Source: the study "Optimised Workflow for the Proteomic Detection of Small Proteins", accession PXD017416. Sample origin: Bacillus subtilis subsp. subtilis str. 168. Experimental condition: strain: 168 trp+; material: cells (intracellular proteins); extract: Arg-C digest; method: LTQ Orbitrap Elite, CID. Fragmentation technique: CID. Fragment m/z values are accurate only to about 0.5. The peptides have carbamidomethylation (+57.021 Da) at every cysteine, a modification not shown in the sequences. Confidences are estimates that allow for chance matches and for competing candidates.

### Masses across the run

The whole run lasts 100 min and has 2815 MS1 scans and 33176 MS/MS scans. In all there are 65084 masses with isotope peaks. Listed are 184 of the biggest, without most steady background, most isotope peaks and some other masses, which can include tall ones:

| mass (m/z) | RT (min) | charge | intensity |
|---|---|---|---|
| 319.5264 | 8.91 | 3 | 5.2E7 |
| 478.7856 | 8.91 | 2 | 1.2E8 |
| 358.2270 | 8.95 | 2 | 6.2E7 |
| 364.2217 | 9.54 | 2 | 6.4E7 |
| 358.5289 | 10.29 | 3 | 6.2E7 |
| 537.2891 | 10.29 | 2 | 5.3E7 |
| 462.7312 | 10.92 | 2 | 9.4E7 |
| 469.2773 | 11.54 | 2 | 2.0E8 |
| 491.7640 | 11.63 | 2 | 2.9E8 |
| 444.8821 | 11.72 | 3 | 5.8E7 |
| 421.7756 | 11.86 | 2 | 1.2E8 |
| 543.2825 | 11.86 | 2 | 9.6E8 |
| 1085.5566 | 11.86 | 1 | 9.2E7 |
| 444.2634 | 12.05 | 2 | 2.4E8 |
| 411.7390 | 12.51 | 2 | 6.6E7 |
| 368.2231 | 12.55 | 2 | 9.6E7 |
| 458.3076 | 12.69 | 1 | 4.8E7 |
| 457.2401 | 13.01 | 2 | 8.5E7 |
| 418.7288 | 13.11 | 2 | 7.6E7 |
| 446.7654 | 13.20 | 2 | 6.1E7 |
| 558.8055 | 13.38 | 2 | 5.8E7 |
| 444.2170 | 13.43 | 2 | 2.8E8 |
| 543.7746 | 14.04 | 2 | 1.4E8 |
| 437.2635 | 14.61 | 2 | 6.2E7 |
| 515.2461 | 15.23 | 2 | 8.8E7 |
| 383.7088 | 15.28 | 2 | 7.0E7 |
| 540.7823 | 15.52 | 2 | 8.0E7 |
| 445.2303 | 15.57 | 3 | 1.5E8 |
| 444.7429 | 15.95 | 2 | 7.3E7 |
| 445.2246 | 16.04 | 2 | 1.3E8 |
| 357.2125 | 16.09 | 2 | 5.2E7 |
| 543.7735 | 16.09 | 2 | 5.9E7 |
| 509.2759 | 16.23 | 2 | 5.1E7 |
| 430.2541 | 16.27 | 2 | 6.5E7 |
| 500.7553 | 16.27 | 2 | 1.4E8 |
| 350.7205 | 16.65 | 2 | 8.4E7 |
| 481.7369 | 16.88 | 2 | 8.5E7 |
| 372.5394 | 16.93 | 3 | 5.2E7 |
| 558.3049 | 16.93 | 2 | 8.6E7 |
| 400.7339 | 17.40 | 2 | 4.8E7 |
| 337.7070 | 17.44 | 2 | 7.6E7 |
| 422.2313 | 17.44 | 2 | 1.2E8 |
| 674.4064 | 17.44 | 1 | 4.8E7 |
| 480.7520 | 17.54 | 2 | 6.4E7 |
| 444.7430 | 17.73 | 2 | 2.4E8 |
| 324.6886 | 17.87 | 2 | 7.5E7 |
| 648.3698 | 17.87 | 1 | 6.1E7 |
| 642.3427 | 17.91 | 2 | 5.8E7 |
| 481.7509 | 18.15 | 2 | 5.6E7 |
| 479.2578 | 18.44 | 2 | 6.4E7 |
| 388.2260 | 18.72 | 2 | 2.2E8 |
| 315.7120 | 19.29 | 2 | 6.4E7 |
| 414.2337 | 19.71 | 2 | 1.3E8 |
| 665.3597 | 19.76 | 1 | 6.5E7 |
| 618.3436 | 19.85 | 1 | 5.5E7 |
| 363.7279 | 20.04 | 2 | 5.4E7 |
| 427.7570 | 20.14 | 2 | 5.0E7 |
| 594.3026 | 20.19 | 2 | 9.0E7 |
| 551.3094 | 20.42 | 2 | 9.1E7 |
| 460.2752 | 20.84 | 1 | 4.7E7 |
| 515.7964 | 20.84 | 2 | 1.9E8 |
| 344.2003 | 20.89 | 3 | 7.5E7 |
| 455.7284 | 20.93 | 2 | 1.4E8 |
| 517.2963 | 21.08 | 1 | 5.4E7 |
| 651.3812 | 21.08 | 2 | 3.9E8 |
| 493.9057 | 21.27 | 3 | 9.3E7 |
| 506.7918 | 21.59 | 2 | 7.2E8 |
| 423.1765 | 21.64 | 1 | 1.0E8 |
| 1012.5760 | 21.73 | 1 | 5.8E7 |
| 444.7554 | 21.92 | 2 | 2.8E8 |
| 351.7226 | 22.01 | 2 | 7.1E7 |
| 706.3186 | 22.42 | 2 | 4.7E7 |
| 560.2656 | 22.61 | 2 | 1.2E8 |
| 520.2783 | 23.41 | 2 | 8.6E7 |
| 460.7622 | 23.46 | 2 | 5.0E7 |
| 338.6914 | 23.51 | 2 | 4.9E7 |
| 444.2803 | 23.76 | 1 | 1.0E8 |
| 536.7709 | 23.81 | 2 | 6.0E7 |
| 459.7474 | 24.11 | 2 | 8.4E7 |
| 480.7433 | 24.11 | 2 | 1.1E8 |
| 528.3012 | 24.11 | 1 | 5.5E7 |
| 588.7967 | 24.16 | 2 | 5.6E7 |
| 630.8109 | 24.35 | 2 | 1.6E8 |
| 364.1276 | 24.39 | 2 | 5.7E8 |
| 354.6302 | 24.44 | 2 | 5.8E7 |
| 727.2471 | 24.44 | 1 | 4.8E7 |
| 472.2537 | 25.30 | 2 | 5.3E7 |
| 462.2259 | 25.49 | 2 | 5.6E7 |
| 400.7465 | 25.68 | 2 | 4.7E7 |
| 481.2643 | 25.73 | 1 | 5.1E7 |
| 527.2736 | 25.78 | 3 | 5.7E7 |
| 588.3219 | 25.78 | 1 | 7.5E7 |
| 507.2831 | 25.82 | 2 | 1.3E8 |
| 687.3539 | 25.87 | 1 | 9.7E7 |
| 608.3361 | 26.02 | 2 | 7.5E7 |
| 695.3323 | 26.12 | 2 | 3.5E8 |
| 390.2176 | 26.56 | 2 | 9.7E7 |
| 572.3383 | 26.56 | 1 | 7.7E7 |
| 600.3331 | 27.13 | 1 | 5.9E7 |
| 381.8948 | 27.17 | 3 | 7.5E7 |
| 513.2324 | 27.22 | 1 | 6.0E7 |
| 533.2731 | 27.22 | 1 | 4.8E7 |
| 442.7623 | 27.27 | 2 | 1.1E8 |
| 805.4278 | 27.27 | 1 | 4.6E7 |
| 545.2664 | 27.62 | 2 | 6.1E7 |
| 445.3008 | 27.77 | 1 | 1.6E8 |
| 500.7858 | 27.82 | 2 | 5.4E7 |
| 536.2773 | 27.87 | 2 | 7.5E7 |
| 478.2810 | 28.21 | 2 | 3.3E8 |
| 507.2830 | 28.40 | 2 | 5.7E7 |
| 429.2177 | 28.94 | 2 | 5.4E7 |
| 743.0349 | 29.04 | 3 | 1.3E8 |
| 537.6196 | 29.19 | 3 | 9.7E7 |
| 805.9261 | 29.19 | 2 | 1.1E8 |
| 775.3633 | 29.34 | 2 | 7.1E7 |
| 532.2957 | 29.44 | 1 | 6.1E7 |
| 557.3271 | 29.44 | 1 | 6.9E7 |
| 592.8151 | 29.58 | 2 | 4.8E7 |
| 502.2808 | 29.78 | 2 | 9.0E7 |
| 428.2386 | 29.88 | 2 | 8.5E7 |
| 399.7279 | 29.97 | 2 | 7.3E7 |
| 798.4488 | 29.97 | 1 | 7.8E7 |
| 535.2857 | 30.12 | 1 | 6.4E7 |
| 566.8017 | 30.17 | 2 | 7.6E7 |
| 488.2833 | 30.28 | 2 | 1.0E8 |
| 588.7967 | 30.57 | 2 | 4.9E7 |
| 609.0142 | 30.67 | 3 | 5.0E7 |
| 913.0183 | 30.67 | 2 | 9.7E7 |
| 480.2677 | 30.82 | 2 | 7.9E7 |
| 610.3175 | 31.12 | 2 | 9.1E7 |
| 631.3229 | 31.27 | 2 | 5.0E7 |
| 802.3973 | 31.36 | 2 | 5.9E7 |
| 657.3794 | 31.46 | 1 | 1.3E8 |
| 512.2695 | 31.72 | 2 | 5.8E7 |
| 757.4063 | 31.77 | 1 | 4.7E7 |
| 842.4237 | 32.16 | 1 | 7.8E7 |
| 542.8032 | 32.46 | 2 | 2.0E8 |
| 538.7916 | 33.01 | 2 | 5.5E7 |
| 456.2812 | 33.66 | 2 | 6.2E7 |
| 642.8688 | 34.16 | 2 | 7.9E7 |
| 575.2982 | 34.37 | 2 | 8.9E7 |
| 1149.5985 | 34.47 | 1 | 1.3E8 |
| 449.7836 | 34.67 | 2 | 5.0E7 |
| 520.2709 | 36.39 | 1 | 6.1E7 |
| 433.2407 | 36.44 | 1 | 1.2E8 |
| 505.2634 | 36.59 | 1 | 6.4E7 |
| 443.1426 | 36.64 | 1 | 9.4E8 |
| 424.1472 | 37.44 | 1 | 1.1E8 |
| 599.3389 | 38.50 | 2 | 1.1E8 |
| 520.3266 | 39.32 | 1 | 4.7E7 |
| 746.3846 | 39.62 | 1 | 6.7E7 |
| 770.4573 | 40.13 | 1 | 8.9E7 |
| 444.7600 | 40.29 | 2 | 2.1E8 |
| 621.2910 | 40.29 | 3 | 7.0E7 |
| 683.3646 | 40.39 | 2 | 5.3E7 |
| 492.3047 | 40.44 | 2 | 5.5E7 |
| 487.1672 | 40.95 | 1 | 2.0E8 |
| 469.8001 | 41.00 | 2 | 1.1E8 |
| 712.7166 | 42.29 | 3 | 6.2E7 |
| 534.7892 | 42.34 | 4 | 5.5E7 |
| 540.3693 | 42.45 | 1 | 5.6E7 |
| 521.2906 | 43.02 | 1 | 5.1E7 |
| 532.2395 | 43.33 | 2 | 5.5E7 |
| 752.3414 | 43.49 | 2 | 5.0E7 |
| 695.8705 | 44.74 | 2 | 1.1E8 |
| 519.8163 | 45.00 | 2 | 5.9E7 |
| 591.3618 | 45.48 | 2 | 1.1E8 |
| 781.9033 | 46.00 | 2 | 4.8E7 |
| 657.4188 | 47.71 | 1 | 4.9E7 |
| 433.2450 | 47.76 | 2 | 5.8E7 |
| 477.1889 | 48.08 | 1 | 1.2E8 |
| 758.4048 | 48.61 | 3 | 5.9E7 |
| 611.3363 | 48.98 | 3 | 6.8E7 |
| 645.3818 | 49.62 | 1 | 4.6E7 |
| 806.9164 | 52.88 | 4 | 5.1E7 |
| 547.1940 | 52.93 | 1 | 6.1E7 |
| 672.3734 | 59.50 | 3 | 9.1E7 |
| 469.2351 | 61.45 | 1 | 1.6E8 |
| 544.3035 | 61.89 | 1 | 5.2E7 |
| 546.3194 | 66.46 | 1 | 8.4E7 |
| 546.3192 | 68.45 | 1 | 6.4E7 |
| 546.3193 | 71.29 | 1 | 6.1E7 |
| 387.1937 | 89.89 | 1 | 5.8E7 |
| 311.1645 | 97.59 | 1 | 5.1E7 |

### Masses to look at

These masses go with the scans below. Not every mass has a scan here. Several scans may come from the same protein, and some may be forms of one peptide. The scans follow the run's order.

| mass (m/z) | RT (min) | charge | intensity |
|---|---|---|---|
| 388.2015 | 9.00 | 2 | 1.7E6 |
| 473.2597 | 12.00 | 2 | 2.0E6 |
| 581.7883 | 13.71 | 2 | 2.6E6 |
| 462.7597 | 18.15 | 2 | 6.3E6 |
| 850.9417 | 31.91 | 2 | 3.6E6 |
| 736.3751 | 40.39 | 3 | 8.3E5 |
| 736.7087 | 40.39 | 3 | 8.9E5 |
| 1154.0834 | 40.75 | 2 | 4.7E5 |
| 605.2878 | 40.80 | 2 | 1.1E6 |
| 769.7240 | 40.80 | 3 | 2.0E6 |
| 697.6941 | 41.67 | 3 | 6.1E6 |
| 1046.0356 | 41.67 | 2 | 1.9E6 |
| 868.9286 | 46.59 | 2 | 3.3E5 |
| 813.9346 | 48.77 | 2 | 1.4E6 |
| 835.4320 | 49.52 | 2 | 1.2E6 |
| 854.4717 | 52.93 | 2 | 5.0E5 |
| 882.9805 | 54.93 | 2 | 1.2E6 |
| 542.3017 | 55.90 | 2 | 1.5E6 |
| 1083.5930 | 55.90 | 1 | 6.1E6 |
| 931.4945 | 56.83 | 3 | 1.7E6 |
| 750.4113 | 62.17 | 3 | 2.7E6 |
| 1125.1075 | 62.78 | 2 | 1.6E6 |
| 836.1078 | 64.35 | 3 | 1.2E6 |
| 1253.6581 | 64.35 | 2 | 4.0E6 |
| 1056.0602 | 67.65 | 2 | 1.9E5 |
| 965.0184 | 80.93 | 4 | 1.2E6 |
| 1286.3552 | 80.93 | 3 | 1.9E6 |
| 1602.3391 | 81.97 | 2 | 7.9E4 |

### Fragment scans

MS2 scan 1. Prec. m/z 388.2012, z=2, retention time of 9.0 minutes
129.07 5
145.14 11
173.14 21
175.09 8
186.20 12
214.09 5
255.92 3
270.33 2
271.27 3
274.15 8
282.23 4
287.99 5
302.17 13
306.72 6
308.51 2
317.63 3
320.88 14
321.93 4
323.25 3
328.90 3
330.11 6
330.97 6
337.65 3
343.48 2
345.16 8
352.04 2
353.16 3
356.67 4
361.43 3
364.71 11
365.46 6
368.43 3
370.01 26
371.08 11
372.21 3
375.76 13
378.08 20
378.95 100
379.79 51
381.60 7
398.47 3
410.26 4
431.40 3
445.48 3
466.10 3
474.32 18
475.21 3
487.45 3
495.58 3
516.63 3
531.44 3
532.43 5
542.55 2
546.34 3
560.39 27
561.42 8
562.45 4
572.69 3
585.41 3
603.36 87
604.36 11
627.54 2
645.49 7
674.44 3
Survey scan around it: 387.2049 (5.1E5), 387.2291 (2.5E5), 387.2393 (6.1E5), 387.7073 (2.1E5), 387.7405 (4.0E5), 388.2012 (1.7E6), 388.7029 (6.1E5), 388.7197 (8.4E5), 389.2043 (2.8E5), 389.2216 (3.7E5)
Leading candidate: TAEEAVR
How sure: 99%
Identified fragments: a2 = 145.14; b2 = 173.14; y1 = 175.09; b3 = 302.17; y3 = 345.16; precursor-H2O 2+ = 378.95; y4 = 474.32; y4 isotope = 475.21; y5-H2O = 585.41; y5 = 603.36; y5 isotope = 604.36; y6 = 674.44

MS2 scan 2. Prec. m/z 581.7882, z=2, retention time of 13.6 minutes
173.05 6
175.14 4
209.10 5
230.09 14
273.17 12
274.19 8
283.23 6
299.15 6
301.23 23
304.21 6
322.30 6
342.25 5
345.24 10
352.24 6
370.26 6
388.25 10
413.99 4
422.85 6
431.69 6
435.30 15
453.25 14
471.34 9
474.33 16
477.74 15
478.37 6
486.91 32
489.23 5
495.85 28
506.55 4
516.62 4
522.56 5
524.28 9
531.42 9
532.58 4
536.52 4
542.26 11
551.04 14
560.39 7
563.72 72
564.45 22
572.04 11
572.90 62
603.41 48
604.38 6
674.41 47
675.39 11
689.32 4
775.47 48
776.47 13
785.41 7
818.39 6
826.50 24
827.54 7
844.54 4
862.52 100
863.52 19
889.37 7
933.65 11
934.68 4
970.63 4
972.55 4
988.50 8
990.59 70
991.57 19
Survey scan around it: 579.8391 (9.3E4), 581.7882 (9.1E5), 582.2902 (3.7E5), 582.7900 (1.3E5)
Against scan 1, the neutral mass is about 387.17 Da heavier. Recurring here: that scan's b2, y1, y3, y4, y5 and y6. Shifted by that mass: scan 1's b3 to 689.32 (b8 here).
Leading candidate: TAGASTAEEAVR
How sure: 99%
Identified fragments: b2 = 173.05; y1 = 175.14; b3 = 230.09; a4 = 273.17; b4-H2O = 283.23; b4 = 301.23; y3 = 345.24; b5-H2O = 370.26; b5 = 388.25; b6-H2O = 471.34; y4 = 474.33; y10-H2O 2+ = 486.91; b6 = 489.23; y10 2+ = 495.85; y11 2+ = 531.42; b7-H2O = 542.26; b7 = 560.39; precursor-H2O 2+ = 572.90; y5 = 603.41; y5 isotope = 604.38; y6 = 674.41; y6 isotope = 675.39; b8 = 689.32; y7 = 775.47; y7 isotope = 776.47; b9 = 818.39; y8-H2O = 844.54; y8 = 862.52; y8 isotope = 863.52; b10 = 889.37; y9 = 933.65; y9 isotope = 934.68; b11-H2O = 970.63; y10-H2O = 972.55; b11 = 988.50; y10 = 990.59; y10 isotope = 991.57

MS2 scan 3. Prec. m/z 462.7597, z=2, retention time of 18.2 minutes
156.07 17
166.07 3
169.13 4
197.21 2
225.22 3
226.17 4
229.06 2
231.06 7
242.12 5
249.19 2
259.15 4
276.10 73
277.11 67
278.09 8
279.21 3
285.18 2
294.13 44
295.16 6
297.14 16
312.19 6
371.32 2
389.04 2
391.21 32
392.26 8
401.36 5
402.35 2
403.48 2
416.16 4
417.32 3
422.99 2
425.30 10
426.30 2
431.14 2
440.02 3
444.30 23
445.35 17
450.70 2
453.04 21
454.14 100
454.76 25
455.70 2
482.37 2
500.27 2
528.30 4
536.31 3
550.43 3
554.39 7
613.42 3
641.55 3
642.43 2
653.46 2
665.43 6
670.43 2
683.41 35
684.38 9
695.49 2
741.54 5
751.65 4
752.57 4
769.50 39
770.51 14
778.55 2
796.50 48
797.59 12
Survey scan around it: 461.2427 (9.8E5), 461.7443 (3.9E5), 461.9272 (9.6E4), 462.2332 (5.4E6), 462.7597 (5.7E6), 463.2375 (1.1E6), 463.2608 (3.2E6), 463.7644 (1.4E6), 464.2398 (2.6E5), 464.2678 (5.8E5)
Leading candidate: KLEELGVH
How sure: 99%
Identified fragments: y1 = 156.07; b2-NH3 = 225.22; y3-H2O = 294.13; y3 = 312.19; b3 = 371.32; y4 = 425.30; y4 isotope = 426.30; precursor-H2O 2+ = 454.14; b4 = 500.27; y5-H2O = 536.31; y5 = 554.39; b5 = 613.42; y6-H2O = 665.43; b6 = 670.43; y6 = 683.41; y6 isotope = 684.38; a7 = 741.54; b7 = 769.50; b7 isotope = 770.51; y7 = 796.50; y7 isotope = 797.59

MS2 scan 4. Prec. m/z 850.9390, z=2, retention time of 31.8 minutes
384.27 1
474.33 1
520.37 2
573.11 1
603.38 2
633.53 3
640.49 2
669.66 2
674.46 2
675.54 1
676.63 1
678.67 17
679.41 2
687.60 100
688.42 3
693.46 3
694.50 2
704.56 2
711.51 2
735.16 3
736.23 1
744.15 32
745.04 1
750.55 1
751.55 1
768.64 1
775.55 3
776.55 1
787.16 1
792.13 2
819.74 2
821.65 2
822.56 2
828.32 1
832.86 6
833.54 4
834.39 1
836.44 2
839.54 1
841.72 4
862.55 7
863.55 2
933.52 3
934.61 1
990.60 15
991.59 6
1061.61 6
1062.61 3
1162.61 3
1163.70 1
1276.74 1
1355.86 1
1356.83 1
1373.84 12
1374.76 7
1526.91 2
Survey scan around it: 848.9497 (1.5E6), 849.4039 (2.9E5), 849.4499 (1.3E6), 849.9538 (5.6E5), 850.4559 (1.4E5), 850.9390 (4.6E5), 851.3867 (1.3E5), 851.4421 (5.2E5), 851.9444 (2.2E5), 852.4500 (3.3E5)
Against scan 2, this peptide measures about 538.30 Da heavier. Shared peaks include that scan's y4, y5, y6, y7, y8, y9 and y10. Shifted by that mass: that scan's b4 to 839.54 (b9 here), b11 to 1526.91 (b16 here).
Leading candidate: TLLPNTAGASTAEEAVR
How sure: 99%
Identified fragments: y4 = 474.33; y5 = 603.38; y6 = 674.46; y14-H2O 2+ = 678.67; y14 2+ = 687.60; b7-H2O = 693.46; y15-H2O 2+ = 735.16; y15 2+ = 744.15; y7 = 775.55; y7 isotope = 776.55; b9-H2O = 821.65; b9 = 839.54; y8 = 862.55; y8 isotope = 863.55; y9 = 933.52; y9 isotope = 934.61; y10 = 990.60; y10 isotope = 991.59; y11 = 1061.61; y11 isotope = 1062.61; y12 = 1162.61; y12 isotope = 1163.70; y14 = 1373.84; y14 isotope = 1374.76; b16 = 1526.91

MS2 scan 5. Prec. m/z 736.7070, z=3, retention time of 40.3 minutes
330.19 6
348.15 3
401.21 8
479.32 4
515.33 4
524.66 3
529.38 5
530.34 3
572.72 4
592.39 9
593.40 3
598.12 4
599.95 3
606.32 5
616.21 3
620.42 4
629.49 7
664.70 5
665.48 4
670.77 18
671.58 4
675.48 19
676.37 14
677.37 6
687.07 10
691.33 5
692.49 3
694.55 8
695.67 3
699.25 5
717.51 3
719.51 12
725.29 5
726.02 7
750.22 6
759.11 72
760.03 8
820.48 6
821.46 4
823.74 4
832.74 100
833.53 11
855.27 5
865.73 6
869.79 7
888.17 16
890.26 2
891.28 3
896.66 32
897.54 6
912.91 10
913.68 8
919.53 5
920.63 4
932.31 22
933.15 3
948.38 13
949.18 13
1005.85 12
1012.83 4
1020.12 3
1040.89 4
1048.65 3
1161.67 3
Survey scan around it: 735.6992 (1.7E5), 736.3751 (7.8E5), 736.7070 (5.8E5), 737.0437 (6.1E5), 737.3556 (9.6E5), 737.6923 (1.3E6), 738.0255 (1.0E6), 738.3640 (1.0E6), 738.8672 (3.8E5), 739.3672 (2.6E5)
Leading candidate: no peptide assigned

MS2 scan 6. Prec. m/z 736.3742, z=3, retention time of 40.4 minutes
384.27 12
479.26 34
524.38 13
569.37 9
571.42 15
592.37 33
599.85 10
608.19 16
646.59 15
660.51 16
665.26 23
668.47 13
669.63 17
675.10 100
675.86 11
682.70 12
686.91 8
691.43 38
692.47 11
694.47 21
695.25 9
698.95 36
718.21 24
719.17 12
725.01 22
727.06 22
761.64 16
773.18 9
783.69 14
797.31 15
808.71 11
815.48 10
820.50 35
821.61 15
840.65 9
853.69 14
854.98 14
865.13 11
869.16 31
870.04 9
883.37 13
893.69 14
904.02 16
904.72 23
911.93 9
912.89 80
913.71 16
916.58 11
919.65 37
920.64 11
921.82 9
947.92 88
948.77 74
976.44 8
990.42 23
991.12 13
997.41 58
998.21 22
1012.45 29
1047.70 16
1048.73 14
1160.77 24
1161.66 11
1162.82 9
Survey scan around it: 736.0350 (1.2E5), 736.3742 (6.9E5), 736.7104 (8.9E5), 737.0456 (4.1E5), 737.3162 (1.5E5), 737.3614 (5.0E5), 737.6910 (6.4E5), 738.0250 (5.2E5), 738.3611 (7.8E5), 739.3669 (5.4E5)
Leading candidate: LAKASGLCDMIKVEVIGCSR
How sure: 90%
Identified fragments: b4 = 384.27; y4 = 479.26; b10 2+ or y9 2+ = 524.38; y5 = 592.37; y11 2+ = 646.59; y18 3+ = 675.10; y6 = 691.43; y6 isotope = 692.47; b13 2+ = 694.47; y19 3+ = 698.95; b15 2+ = 808.71; y7 = 820.50; y7 isotope = 821.61; y14 2+ = 840.65; b16 2+ = 865.13; y15 2+ = 869.16; b17 2+ = 893.69; y16 2+ = 912.89; b9 = 916.58; y8 = 919.65; y8 isotope = 920.64; y17 2+ = 947.92; y18 2+ = 1012.45; y9 or y19 2+ = 1047.70; y10 or b11 = 1160.77

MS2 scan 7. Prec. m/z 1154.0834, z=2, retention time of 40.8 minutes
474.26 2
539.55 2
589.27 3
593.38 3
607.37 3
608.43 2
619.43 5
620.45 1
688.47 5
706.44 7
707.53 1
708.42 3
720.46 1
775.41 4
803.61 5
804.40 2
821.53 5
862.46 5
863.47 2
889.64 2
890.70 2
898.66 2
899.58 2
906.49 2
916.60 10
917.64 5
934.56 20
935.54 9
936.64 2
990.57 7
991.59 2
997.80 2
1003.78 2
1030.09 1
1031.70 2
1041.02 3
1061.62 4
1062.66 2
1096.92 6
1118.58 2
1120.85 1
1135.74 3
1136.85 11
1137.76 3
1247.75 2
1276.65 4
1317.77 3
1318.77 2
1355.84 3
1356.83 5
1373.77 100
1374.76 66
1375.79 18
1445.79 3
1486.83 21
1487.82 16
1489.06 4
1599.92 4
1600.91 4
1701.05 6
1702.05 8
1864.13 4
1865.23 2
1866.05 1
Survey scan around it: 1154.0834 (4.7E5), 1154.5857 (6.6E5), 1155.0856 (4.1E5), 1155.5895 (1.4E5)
Against scan 4, the neutral mass is about 606.29 Da heavier. Recurring here: scan 4's y7, y8, y10, y11 and y14. Moved by the same mass: that scan's b9 to 1445.79 (b14 here).
Leading candidate: DLSKYTLLPNTAGASTAEEAVR
How sure: 99%
Identified fragments: b5-H2O = 589.27; b5 = 607.37; b5 isotope = 608.43; b6 = 708.42; y7 = 775.41; b7-H2O = 803.61; b7 = 821.53; y8 = 862.46; y8 isotope = 863.47; a8 = 906.49; b8-H2O = 916.60; b8 = 934.56; b8 isotope = 935.54; y10 = 990.57; y10 isotope = 991.59; b9 = 1031.70; y11 = 1061.62; y11 isotope = 1062.66; y13 = 1276.65; b12 = 1317.77; b12 isotope = 1318.77; y14-H2O = 1355.84; b13-H2O = 1356.83; y14 = 1373.77; b14 = 1445.79; y15 = 1486.83; y15 isotope = 1487.82; y16 = 1599.92; y16 isotope = 1600.91; y17 = 1701.05; y17 isotope = 1702.05; y18 = 1864.13; y18 isotope = 1865.23

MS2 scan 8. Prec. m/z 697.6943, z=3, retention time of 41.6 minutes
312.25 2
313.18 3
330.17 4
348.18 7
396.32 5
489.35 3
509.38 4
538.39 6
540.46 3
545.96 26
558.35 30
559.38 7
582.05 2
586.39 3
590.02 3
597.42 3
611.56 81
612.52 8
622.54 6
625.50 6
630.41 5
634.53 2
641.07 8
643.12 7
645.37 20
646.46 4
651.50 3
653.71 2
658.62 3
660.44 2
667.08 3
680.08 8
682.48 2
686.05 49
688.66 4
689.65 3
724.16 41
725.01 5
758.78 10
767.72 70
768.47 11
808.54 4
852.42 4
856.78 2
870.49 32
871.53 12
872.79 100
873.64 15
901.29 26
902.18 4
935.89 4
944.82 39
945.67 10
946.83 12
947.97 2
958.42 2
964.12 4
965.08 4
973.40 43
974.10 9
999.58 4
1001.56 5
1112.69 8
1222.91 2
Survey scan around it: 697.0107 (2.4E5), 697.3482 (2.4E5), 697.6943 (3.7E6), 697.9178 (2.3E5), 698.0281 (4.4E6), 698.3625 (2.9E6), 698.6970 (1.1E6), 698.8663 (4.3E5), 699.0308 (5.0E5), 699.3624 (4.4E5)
Leading candidate: KLEELGVHAIMPGASPIGSGQ
How sure: 99%
Identified fragments: y4-H2O = 330.17; y4 = 348.18; b10 2+ = 545.96; y6 = 558.35; y6 isotope = 559.38; b11 2+ = 611.56; y7 = 645.37; y7 isotope = 646.46; b13 2+ = 688.66; b14 2+ = 724.16; b15 2+ = 767.72; y10 = 870.49; y10 isotope = 871.53; b17 2+ = 872.79; b18 2+ = 901.29; b19 2+ = 944.82; b20 2+ = 973.40; y11 = 1001.56

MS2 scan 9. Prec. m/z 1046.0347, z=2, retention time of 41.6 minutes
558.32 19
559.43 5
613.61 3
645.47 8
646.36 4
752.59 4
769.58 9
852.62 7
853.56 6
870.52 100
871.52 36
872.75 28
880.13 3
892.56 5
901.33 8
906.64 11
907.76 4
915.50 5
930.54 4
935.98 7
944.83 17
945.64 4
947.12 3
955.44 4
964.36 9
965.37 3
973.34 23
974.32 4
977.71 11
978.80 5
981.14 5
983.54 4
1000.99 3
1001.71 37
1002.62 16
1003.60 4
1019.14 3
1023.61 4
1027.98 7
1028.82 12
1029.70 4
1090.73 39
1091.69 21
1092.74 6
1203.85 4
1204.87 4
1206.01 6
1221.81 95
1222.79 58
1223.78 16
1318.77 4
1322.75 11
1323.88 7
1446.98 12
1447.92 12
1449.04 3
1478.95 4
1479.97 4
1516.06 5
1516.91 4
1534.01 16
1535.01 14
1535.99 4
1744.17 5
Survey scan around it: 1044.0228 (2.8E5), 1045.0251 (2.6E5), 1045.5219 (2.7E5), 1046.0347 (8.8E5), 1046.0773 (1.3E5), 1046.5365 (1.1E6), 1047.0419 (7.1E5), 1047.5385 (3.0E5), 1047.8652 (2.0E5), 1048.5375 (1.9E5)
The same neutral mass as scan 8, in a different charge state and at about the same time. The peaks in common include that scan's b18 2+, b19 2+, y6, y7, y10 and y11.
Leading candidate: KLEELGVHAIMPGASPIGSGQ
How sure: 90%
Identified fragments: y6 = 558.32; y6 isotope = 559.43; b5 = 613.61; y7 = 645.47; y7 isotope = 646.36; b7-NH3 = 752.59; b7 = 769.58; y10 = 870.52; y10 isotope = 871.52; b18 2+ = 901.33; b8 = 906.64; b8 isotope = 907.76; b19 2+ = 944.83; b20 2+ or y20-H2O 2+ = 973.34; b9 = 977.71; b9 isotope = 978.80; y11-H2O = 983.54; y11 = 1001.71; y11 isotope = 1002.62; b10 = 1090.73; b10 isotope = 1091.69; b11-H2O = 1203.85; b11 = 1221.81; b11 isotope = 1222.79; b12 = 1318.77; y14 = 1322.75; y14 isotope = 1323.88; b14 = 1446.98; b14 isotope = 1447.92; y16 = 1478.95; y16 isotope = 1479.97; b15-H2O = 1516.06; b15 = 1534.01; b15 isotope = 1535.01; b17 = 1744.17

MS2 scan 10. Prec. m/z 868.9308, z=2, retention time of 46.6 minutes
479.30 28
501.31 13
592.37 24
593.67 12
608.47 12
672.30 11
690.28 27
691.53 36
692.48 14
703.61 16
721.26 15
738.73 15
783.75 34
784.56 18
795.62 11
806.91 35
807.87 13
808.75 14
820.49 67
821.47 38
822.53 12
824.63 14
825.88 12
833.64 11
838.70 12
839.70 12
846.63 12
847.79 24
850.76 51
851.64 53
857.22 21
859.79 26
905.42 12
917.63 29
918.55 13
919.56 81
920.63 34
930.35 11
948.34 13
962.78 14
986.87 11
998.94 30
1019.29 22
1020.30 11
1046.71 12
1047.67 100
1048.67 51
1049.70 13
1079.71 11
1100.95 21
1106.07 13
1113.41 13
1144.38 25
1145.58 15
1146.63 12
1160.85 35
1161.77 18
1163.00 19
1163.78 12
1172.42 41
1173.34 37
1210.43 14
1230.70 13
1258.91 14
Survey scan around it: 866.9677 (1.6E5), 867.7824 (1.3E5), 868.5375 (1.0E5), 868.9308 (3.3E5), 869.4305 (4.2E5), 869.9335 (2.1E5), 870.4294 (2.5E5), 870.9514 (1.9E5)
Compared with scan 6, this peptide measures about 470.25 Da lighter. The peaks in common include scan 6's y4, y5, y6, y7 and y8.
Leading candidate: GLCDMIKVEVIGCSR
How sure: 99%
Identified fragments: y4 = 479.30; y5 = 592.37; b6-H2O = 672.30; b6 = 690.28; y6 = 691.53; y6 isotope = 692.48; y7 = 820.49; y7 isotope = 821.47; b8 = 917.63; b8 isotope = 918.55; y8 = 919.56; y8 isotope = 920.63; b9 = 1046.71; y9 = 1047.67; y9 isotope = 1048.67; y10 = 1160.85; y10 isotope = 1161.77

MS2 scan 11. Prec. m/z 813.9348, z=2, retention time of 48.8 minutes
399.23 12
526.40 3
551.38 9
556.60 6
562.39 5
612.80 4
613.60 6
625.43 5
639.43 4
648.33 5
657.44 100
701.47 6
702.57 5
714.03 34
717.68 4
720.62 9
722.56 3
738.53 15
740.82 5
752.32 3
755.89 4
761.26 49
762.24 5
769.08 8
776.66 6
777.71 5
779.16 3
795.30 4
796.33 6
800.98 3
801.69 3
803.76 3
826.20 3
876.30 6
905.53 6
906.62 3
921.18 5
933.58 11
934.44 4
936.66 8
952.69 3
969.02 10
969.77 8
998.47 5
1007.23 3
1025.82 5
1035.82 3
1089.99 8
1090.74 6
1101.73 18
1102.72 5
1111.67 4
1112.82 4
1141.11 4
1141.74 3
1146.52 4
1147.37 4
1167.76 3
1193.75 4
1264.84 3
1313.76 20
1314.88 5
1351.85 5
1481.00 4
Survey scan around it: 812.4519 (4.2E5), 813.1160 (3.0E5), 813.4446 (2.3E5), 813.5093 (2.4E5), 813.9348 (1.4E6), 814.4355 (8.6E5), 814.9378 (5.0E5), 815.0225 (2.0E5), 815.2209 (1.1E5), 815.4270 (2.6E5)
Leading candidate: SLLPDPVETLKASEQ
How sure: 99%
Identified fragments: b5 = 526.40; y10 2+ = 551.38; y5 = 562.39; y12 2+ = 657.44; y13 2+ = 714.03; b7 = 722.56; y7 = 776.66; y8 = 905.53; y8 isotope = 906.62; b9 = 952.69; y10 = 1101.73; y10 isotope = 1102.72; b11 = 1193.75; b12 = 1264.84; y12 = 1313.76; y12 isotope = 1314.88; b13 = 1351.85; b14 = 1481.00

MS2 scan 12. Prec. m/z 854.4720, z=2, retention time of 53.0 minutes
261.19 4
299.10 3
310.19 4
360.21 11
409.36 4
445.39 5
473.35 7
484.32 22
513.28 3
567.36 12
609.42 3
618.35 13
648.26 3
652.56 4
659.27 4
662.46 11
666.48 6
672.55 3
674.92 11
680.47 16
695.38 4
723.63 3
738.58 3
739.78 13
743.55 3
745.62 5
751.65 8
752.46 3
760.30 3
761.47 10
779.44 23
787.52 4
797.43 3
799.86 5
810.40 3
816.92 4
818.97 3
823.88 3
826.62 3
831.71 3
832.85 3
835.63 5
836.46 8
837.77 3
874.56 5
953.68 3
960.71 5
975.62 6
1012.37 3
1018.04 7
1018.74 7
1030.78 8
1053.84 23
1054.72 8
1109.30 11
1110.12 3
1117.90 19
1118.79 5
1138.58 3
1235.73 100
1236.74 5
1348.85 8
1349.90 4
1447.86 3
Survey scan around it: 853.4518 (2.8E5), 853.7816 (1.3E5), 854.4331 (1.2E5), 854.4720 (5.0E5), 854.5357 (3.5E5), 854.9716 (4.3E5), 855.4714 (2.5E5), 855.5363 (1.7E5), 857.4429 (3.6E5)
Leading candidate: FIVLPYTSDDVVLAR
How sure: 99%
Identified fragments: b2 = 261.19; b3 = 360.21; a4 = 445.39; b4 = 473.35; y11 2+ = 618.35; y6 = 672.55; y12 2+ = 674.92; y7 = 787.52; y8 = 874.56; y9 = 975.62; b9-H2O = 1018.74; y10 = 1138.58; y11 = 1235.73; y11 isotope = 1236.74; y12 = 1348.85; y13 = 1447.86

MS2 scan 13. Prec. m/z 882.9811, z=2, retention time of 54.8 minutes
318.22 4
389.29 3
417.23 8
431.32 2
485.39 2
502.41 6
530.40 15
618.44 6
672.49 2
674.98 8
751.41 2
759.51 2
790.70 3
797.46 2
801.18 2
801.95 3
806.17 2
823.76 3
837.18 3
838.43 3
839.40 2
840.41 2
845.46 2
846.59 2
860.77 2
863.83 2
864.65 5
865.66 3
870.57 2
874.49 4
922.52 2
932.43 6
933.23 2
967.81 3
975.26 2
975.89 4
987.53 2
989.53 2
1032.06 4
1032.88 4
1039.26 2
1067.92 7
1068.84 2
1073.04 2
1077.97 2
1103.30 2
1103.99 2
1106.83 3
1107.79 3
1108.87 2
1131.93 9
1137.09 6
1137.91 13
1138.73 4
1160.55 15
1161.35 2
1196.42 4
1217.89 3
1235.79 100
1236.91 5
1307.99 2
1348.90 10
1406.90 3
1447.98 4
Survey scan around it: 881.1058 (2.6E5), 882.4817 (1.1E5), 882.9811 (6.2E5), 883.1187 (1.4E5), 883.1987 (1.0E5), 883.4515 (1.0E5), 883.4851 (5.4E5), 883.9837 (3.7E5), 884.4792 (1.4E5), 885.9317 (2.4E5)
Compared with scan 12, this peptide measures about 57.02 Da heavier. The peaks in common include scan 12's y6, y11, y11 2+, y12, y12 2+ and y13. Shifted by that mass: scan 12's b2 to 318.22 (b3 here), b3 to 417.23 (b4 here), b4 to 530.40 (b5 here).
Leading candidate: GFIVLPYTSDDVVLAR
How sure: 98%
Identified fragments: b3 = 318.22; a4 = 389.29; b4 = 417.23; a5 = 502.41; b5 = 530.40; y11 2+ = 618.44; y6 = 672.49; y12 2+ = 674.98; b7 = 790.70; y11-H2O = 1217.89; y11 = 1235.79; y11 isotope = 1236.91; y12 = 1348.90; b13 = 1406.90; y13 = 1447.98

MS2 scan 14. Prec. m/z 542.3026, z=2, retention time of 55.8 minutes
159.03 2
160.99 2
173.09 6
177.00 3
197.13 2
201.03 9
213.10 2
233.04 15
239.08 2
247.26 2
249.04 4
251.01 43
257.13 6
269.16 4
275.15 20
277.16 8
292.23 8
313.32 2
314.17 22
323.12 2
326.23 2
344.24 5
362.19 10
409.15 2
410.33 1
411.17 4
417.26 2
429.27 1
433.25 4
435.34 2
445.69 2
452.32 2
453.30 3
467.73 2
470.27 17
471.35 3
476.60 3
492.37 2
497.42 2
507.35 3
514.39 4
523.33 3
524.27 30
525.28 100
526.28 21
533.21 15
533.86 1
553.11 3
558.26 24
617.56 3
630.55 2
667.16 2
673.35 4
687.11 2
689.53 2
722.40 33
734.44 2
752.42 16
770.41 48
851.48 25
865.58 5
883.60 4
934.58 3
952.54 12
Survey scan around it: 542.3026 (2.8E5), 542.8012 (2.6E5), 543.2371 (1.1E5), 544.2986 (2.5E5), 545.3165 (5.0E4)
Relative to scan 11, the neutral mass is about 543.26 Da lighter. Recurring here: that scan's b5, b7 and b9. Shifted by that mass: that scan's y7 to 233.04 (y2 here), y8 to 362.19 (y3 here), y10 to 558.26 (y5 here), y12 to 770.41 (y7 here).
Leading candidate: SLLPDPVETL
How sure: 99%
Identified fragments: a2 = 173.09; b2 = 201.03; y2 = 233.04; b3 = 314.17; y3-H2O = 344.24; y3 = 362.19; b4 = 411.17; b5 = 526.28; precursor-H2O 2+ = 533.21; y5 = 558.26; y6 = 673.35; b7 = 722.40; y7-H2O = 752.42; y7 = 770.41; b8 = 851.48; y8-H2O = 865.58; y8 = 883.60; b9-H2O = 934.58; b9 = 952.54

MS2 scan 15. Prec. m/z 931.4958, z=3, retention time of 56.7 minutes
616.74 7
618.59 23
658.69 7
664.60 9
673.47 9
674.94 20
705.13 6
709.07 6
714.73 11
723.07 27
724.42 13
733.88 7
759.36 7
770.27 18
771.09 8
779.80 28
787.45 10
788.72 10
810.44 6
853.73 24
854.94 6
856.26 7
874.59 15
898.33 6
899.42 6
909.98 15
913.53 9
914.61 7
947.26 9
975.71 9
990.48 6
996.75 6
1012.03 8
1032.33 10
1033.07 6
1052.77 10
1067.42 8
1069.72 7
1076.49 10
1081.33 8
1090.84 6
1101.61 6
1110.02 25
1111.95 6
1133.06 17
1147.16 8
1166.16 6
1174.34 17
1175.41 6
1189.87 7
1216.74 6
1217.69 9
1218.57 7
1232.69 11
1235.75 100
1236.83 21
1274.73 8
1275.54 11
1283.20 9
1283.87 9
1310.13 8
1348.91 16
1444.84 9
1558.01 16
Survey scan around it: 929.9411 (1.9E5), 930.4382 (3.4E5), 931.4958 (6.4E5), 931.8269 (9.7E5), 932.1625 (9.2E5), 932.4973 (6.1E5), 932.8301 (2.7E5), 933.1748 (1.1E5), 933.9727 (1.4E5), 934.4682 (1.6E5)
Compared with scan 13, the neutral mass is about 1027.52 Da heavier. Shared peaks include that scan's y11, y11 2+, y12 and y12 2+. Shifted by that mass: that scan's b4 to 1444.84 (b13 here), b5 to 1558.01 (b14 here).
Leading candidate: KASEQLLEEGFIVLPYTSDDVVLAR
How sure: 99%
Identified fragments: y11 2+ = 618.59; b12-H2O 2+ = 664.60; b12 2+ = 673.47; y12 2+ = 674.94; b13 2+ = 723.07; y13 2+ = 724.42; b14 2+ = 779.80; y7 = 787.45; y8 = 874.59; b16 2+ = 909.98; y9 = 975.71; y18 2+ = 1012.03; b22 2+ or y11-H2O = 1217.69; b11 = 1232.69; y11 = 1235.75; y11 isotope = 1236.83; b24 2+ = 1310.13; y12 = 1348.91; b13 = 1444.84; b14 = 1558.01

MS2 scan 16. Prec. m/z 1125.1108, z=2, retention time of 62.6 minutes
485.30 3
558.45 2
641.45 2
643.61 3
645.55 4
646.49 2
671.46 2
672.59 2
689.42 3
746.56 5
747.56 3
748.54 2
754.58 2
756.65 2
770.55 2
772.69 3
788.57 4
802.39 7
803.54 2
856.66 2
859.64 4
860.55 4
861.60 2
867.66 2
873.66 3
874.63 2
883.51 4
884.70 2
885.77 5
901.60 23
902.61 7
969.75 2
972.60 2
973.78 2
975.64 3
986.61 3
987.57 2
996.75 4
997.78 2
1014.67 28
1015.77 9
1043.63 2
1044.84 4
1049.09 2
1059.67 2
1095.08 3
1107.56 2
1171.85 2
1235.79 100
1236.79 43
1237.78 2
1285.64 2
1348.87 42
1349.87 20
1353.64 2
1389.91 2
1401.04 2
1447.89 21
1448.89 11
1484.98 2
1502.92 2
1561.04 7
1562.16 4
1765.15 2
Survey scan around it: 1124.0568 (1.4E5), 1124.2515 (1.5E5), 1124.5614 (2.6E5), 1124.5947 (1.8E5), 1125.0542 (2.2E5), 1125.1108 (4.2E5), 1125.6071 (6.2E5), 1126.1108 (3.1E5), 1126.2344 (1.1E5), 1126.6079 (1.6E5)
Compared with scan 13, the neutral mass is about 484.26 Da heavier. Recurring here: that scan's y11, y12 and y13. Moved by the same mass: scan 13's b3 to 802.39 (b7 here), b4 to 901.60 (b8 here), b5 to 1014.67 (b9 here).
Leading candidate: LLEEGFIVLPYTSDDVVLAR
How sure: 90%
Identified fragments: b4 = 485.30; b6-H2O = 671.46; b6 = 689.42; b7 = 802.39; b7 isotope = 803.54; y8-H2O = 856.66; a8 = 873.66; b8-H2O = 883.51; b8-H2O isotope = 884.70; b8 = 901.60; b8 isotope = 902.61; y9 = 975.64; a9 = 986.61; b9-H2O = 996.75; b9-H2O isotope = 997.78; b9 = 1014.67; b9 isotope = 1015.77; y19-H2O 2+ = 1059.67; y11 = 1235.79; y11 isotope = 1236.79; y12 = 1348.87; y12 isotope = 1349.87; y13 = 1447.89; y13 isotope = 1448.89; y14 = 1561.04; y14 isotope = 1562.16; y16 = 1765.15

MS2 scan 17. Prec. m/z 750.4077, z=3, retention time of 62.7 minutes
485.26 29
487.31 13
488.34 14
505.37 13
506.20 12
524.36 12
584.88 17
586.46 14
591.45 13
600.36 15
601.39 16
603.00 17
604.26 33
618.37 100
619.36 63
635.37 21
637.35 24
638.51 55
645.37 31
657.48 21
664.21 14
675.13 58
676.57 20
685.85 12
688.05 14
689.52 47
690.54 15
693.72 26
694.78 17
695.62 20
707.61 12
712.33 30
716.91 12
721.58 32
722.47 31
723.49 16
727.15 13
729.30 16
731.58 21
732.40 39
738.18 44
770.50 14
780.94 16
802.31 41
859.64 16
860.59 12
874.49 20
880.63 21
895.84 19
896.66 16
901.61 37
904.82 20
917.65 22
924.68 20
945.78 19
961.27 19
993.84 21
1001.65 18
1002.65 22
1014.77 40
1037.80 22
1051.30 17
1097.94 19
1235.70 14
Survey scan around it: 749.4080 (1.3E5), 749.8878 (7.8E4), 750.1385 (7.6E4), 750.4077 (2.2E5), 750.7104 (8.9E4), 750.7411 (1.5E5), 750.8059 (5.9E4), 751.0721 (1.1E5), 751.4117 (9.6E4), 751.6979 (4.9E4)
The same neutral mass as scan 16, at another charge and at about the same time. Recurring here: scan 16's b4, b6, b7, b8, b9 and y11.
Leading candidate: LLEEGFIVLPYTSDDVVLAR
How sure: 90%
Identified fragments: b4 = 485.26; b5-H2O = 524.36; y11 2+ = 618.37; y12 2+ = 675.13; b6 = 689.52; b6 isotope = 690.54; y7-NH3 = 770.50; b7 = 802.31; y8 = 874.49; b8 = 901.61; b18 2+ = 1002.65; b9 = 1014.77; y11 = 1235.70

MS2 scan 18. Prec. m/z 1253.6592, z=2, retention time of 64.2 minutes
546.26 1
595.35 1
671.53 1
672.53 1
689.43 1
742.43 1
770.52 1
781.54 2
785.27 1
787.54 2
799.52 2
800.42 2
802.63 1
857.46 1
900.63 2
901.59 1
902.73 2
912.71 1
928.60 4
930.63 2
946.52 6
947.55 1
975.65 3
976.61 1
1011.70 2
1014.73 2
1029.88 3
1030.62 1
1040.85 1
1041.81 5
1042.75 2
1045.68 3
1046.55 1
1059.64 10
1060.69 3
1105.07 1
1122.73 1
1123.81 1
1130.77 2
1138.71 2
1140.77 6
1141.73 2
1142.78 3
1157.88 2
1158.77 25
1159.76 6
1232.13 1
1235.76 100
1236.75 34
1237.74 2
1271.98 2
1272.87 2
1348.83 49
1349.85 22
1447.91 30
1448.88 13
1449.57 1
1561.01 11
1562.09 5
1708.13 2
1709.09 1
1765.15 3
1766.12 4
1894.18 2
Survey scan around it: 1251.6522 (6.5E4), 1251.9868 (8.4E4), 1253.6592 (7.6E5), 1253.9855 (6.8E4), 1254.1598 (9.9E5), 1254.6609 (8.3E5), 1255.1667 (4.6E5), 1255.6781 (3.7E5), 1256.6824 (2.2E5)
Against scan 16, the neutral mass is about 257.10 Da heavier. Recurring here: that scan's y9, y11, y12, y13, y14 and y16. Moved by the same mass: that scan's b6 to 946.52 (b8 here), b7 to 1059.64 (b9 here), b8 to 1158.77 (b10 here).
Leading candidate: EQLLEEGFIVLPYTSDDVVLAR
How sure: 99%
Identified fragments: y6 = 672.53; b7-H2O = 781.54; y7 = 787.54; b8-H2O = 928.60; b8 = 946.52; b8 isotope = 947.55; y9 = 975.65; y9 isotope = 976.61; b9-H2O = 1041.81; b9 = 1059.64; b9 isotope = 1060.69; y10 = 1138.71; b10-H2O = 1140.77; b10 = 1158.77; b10 isotope = 1159.76; y11 = 1235.76; y11 isotope = 1236.75; y12 = 1348.83; y12 isotope = 1349.85; y13 = 1447.91; y13 isotope = 1448.88; y14 = 1561.01; y14 isotope = 1562.09; y16 = 1765.15; y16 isotope = 1766.12

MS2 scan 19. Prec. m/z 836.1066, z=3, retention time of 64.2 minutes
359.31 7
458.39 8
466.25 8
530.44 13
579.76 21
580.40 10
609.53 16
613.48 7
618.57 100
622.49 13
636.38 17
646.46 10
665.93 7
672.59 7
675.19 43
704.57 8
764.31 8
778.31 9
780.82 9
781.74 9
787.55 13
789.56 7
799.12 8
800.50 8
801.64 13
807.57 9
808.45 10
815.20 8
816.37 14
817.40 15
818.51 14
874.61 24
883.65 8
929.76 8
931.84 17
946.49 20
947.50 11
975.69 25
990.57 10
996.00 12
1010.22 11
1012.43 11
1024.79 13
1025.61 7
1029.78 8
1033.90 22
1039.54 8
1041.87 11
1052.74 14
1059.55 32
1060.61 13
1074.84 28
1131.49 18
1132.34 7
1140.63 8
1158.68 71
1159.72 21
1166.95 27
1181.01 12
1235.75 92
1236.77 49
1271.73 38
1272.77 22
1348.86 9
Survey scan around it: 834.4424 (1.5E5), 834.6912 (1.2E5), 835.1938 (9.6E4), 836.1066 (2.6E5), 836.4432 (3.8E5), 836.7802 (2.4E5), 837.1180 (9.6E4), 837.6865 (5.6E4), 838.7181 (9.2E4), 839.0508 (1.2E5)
Same neutral mass as scan 18, in a different charge state and at about the same time. Recurring here: scan 18's b8, b9, b10, y6, y7, y11 and y12.
Leading candidate: EQLLEEGFIVLPYTSDDVVLAR
How sure: 99%
Identified fragments: y3 = 359.31; y4 = 458.39; b4-H2O = 466.25; y11-H2O 2+ = 609.53; b5 = 613.48; y11 2+ = 618.57; b11 2+ = 636.38; y12-H2O 2+ = 665.93; y6 = 672.59; y12 2+ = 675.19; y7 = 787.55; b14 2+ = 817.40; y8 = 874.61; b8 = 946.49; y9 or b17 2+ = 975.69; y18 2+ = 1012.43; b9 = 1059.55; b9 isotope = 1060.61; b19 2+ = 1074.84; b20 2+ = 1131.49; b10-H2O = 1140.63; b10 = 1158.68; b10 isotope = 1159.72; b21 2+ = 1166.95; y11 = 1235.75; y11 isotope = 1236.77; b11 = 1271.73; b11 isotope = 1272.77; y12 = 1348.86

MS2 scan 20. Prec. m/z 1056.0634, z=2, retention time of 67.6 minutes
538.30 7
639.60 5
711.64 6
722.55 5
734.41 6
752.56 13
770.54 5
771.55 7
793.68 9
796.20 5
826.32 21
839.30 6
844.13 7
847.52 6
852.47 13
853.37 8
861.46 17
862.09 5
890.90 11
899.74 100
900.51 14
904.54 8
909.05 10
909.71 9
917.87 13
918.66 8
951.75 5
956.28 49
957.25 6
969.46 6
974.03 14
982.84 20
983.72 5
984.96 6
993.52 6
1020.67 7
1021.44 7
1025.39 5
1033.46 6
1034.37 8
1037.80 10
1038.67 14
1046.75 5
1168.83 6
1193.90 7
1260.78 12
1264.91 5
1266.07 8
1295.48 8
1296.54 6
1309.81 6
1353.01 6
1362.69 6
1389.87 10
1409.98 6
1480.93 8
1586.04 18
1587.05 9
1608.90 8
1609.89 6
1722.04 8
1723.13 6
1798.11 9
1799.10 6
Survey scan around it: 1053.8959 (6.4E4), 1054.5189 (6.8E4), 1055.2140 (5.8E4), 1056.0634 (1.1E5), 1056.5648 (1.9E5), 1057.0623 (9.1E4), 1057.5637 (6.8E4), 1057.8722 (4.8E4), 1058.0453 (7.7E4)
Relative to scan 11, this peptide measures about 484.26 Da heavier. The peaks in common include scan 11's b7, b11, b12 and b14. Moved by the same mass, divided by the ion's charge: that scan's y5 to 1046.75 (y9 here), y7 to 1260.78 (y11 here), y8 to 1389.87 (y12 here), y10 to 1586.04 (y14 here), y10 2+ to 793.68 (y14 2+ here).
Leading candidate: SLLPDPVETLKASEQLLEE
How sure: 99%
Identified fragments: b7 = 722.55; y14 2+ = 793.68; y7 = 847.52; y16 2+ = 899.74; y17 2+ = 956.28; b18 2+ = 982.84; a10 = 1037.80; y9 = 1046.75; b11 = 1193.90; y11 = 1260.78; b12 = 1264.91; y12 = 1389.87; b14 = 1480.93; y14 = 1586.04; y14 isotope = 1587.05; b15 = 1608.90; b15 isotope = 1609.89; b16 = 1722.04; b16 isotope = 1723.13; y16 = 1798.11; y16 isotope = 1799.10

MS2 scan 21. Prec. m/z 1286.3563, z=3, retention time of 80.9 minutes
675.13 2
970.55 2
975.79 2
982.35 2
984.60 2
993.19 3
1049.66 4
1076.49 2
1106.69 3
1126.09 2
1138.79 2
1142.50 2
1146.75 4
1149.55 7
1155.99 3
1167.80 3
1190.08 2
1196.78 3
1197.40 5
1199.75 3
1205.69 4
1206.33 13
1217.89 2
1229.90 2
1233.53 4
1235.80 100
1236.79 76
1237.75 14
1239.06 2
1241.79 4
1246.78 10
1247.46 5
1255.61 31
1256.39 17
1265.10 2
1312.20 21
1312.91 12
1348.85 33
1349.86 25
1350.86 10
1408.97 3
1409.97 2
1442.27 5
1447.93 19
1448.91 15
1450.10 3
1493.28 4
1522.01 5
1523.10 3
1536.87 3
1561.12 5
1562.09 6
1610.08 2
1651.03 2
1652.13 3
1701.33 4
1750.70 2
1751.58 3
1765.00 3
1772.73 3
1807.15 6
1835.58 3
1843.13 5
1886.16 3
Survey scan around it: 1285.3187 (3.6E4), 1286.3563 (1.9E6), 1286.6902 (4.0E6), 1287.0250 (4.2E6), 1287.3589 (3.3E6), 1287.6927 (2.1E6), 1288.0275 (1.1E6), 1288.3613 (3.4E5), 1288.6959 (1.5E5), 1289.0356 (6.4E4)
Compared with scan 15, the neutral mass is about 1064.58 Da heavier. Shared peaks include scan 15's y9, y11, y12 and y12 2+. Shifted by that mass, divided by the ion's charge: scan 15's b12 2+ to 1205.69 (b22 2+ here), b13 2+ to 1255.61 (b23 2+ here), b14 2+ to 1312.20 (b24 2+ here).
Leading candidate: SLLPDPVETLKASEQLLEEGFIVLPYTSDDVVLAR
How sure: 90%
Identified fragments: y12 2+ = 675.13; y9 = 975.79; y10 = 1138.79; b22 2+ = 1205.69; y11 = 1235.80; y11 isotope = 1236.79; b23 2+ = 1255.61; b24 2+ = 1312.20; y12 = 1348.85; y12 isotope = 1349.86; y13 = 1447.93; y13 isotope = 1448.91; y14 = 1561.12; y14 isotope = 1562.09; b30 2+ = 1651.03; y16 = 1765.00; y32 2+ = 1772.73

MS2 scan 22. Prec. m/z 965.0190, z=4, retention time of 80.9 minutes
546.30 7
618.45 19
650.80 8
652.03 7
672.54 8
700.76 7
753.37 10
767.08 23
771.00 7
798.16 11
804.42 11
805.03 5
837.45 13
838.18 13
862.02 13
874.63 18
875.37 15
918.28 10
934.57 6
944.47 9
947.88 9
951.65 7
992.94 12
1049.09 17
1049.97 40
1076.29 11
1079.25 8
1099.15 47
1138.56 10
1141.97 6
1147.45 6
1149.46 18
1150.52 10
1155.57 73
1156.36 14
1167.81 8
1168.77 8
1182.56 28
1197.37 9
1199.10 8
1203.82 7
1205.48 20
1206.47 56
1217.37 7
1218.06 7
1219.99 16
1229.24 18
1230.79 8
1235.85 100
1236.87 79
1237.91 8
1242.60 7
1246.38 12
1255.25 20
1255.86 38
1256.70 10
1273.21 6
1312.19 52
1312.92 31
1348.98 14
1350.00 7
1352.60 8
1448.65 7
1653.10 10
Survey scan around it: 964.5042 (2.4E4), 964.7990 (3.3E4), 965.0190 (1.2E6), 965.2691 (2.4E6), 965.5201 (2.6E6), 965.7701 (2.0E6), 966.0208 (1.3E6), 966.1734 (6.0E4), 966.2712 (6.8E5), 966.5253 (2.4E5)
The same neutral mass as scan 21, in a different charge state and at about the same time. Shared peaks include scan 21's b23 2+, b24 2+, y10, y11 and y12.
Leading candidate: SLLPDPVETLKASEQLLEEGFIVLPYTSDDVVLAR
How sure: 90%
Identified fragments: y11 2+ = 618.45; y6 = 672.54; b15 2+ = 805.03; y8 = 874.63; b17 2+ = 918.28; b9-H2O = 934.57; y17 2+ = 947.88; y29 3+ = 1079.25; y10 = 1138.56; b21 2+ = 1149.46; y33 3+ = 1219.99; y11 = 1235.85; y11 isotope = 1236.87; b23-H2O 2+ = 1246.38; b23 2+ = 1255.25; b24 2+ = 1312.19; y12 = 1348.98; y12 isotope = 1350.00

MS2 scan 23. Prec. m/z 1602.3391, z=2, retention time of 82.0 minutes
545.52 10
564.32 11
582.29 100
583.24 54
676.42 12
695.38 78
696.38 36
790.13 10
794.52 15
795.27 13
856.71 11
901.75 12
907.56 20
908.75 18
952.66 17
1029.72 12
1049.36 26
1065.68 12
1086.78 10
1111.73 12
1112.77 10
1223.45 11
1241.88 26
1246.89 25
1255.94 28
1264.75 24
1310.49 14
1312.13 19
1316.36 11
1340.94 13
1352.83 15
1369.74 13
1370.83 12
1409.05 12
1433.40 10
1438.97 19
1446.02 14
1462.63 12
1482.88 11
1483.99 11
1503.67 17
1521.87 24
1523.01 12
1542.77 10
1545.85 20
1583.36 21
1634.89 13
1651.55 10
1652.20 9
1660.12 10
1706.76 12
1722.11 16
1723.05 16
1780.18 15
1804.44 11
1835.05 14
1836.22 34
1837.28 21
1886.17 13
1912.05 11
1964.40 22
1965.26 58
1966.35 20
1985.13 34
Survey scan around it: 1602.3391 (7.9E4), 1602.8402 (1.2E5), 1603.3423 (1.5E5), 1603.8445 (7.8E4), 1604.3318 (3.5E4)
Compared with scan 21, the neutral mass is about 653.38 Da lighter. Shifted by that mass: that scan's y11 to 582.29 (y5 here), y12 to 695.38 (y6 here), y13 to 794.52 (y7 here), y14 to 907.56 (y8 here), y16 to 1111.73 (y10 here).
Leading candidate: SLLPDPVETLKASEQLLEEGFIVLPYTSD
How sure: 90%
Identified fragments: y5-H2O = 564.32; y5 = 582.29; y6 = 695.38; y6 isotope = 696.38; y7 = 794.52; y8 = 907.56; b9 = 952.66; b10 = 1065.68; y10 = 1111.73; y10 isotope = 1112.77; y22 2+ = 1241.88; b12 = 1264.75; y12 = 1369.74; y12 isotope = 1370.83; y26 2+ = 1446.02; y13 = 1482.88; b16 = 1722.11; b16 isotope = 1723.05; b17 = 1835.05

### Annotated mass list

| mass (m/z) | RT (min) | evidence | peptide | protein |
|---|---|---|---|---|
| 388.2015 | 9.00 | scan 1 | TAEEAVR | thiG |
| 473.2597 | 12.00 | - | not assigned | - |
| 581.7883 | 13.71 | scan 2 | TAGASTAEEAVR | thiG |
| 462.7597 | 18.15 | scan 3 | KLEELGVH | thiG |
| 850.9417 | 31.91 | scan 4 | TLLPNTAGASTAEEAVR | thiG |
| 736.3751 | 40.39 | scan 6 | LAKASGLCDMIKVEVIGCSR | thiG |
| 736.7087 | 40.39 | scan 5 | not assigned | - |
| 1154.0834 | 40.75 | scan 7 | DLSKYTLLPNTAGASTAEEAVR | thiG |
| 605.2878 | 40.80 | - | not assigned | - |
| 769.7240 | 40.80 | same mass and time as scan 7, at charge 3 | DLSKYTLLPNTAGASTAEEAVR | thiG |
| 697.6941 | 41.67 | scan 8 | KLEELGVHAIMPGASPIGSGQ | thiG |
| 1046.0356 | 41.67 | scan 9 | KLEELGVHAIMPGASPIGSGQ | thiG |
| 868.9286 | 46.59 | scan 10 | GLCDMIKVEVIGCSR | thiG |
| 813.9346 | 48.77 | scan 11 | SLLPDPVETLKASEQ | thiG |
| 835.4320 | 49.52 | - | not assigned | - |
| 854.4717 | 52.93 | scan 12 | FIVLPYTSDDVVLAR | thiG |
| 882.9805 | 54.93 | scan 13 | GFIVLPYTSDDVVLAR | thiG |
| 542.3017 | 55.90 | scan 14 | SLLPDPVETL | thiG |
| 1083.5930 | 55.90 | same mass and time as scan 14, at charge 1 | SLLPDPVETL | thiG |
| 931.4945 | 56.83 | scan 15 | KASEQLLEEGFIVLPYTSDDVVLAR | thiG |
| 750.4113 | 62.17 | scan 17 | LLEEGFIVLPYTSDDVVLAR | thiG |
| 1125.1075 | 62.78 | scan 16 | LLEEGFIVLPYTSDDVVLAR | thiG |
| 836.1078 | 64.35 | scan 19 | EQLLEEGFIVLPYTSDDVVLAR | thiG |
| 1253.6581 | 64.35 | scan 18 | EQLLEEGFIVLPYTSDDVVLAR | thiG |
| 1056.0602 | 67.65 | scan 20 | SLLPDPVETLKASEQLLEE | thiG |
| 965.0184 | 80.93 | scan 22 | SLLPDPVETLKASEQLLEEGFIVLPYTSDDVVLAR | thiG |
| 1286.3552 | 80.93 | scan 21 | SLLPDPVETLKASEQLLEEGFIVLPYTSDDVVLAR | thiG |
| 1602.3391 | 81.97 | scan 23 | SLLPDPVETLKASEQLLEEGFIVLPYTSD | thiG |

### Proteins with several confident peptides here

- Scans 1, 2, 3, 4, 6, 7, 8, 9, 10, 11, 12, 13, 14, 15, 16, 17, 18, 19, 20, 21, 22 and 23: 18 peptides of Thiazole synthase (thiG, O31618). These scans cover residues 62-83 and 87-162 of its 256 residues.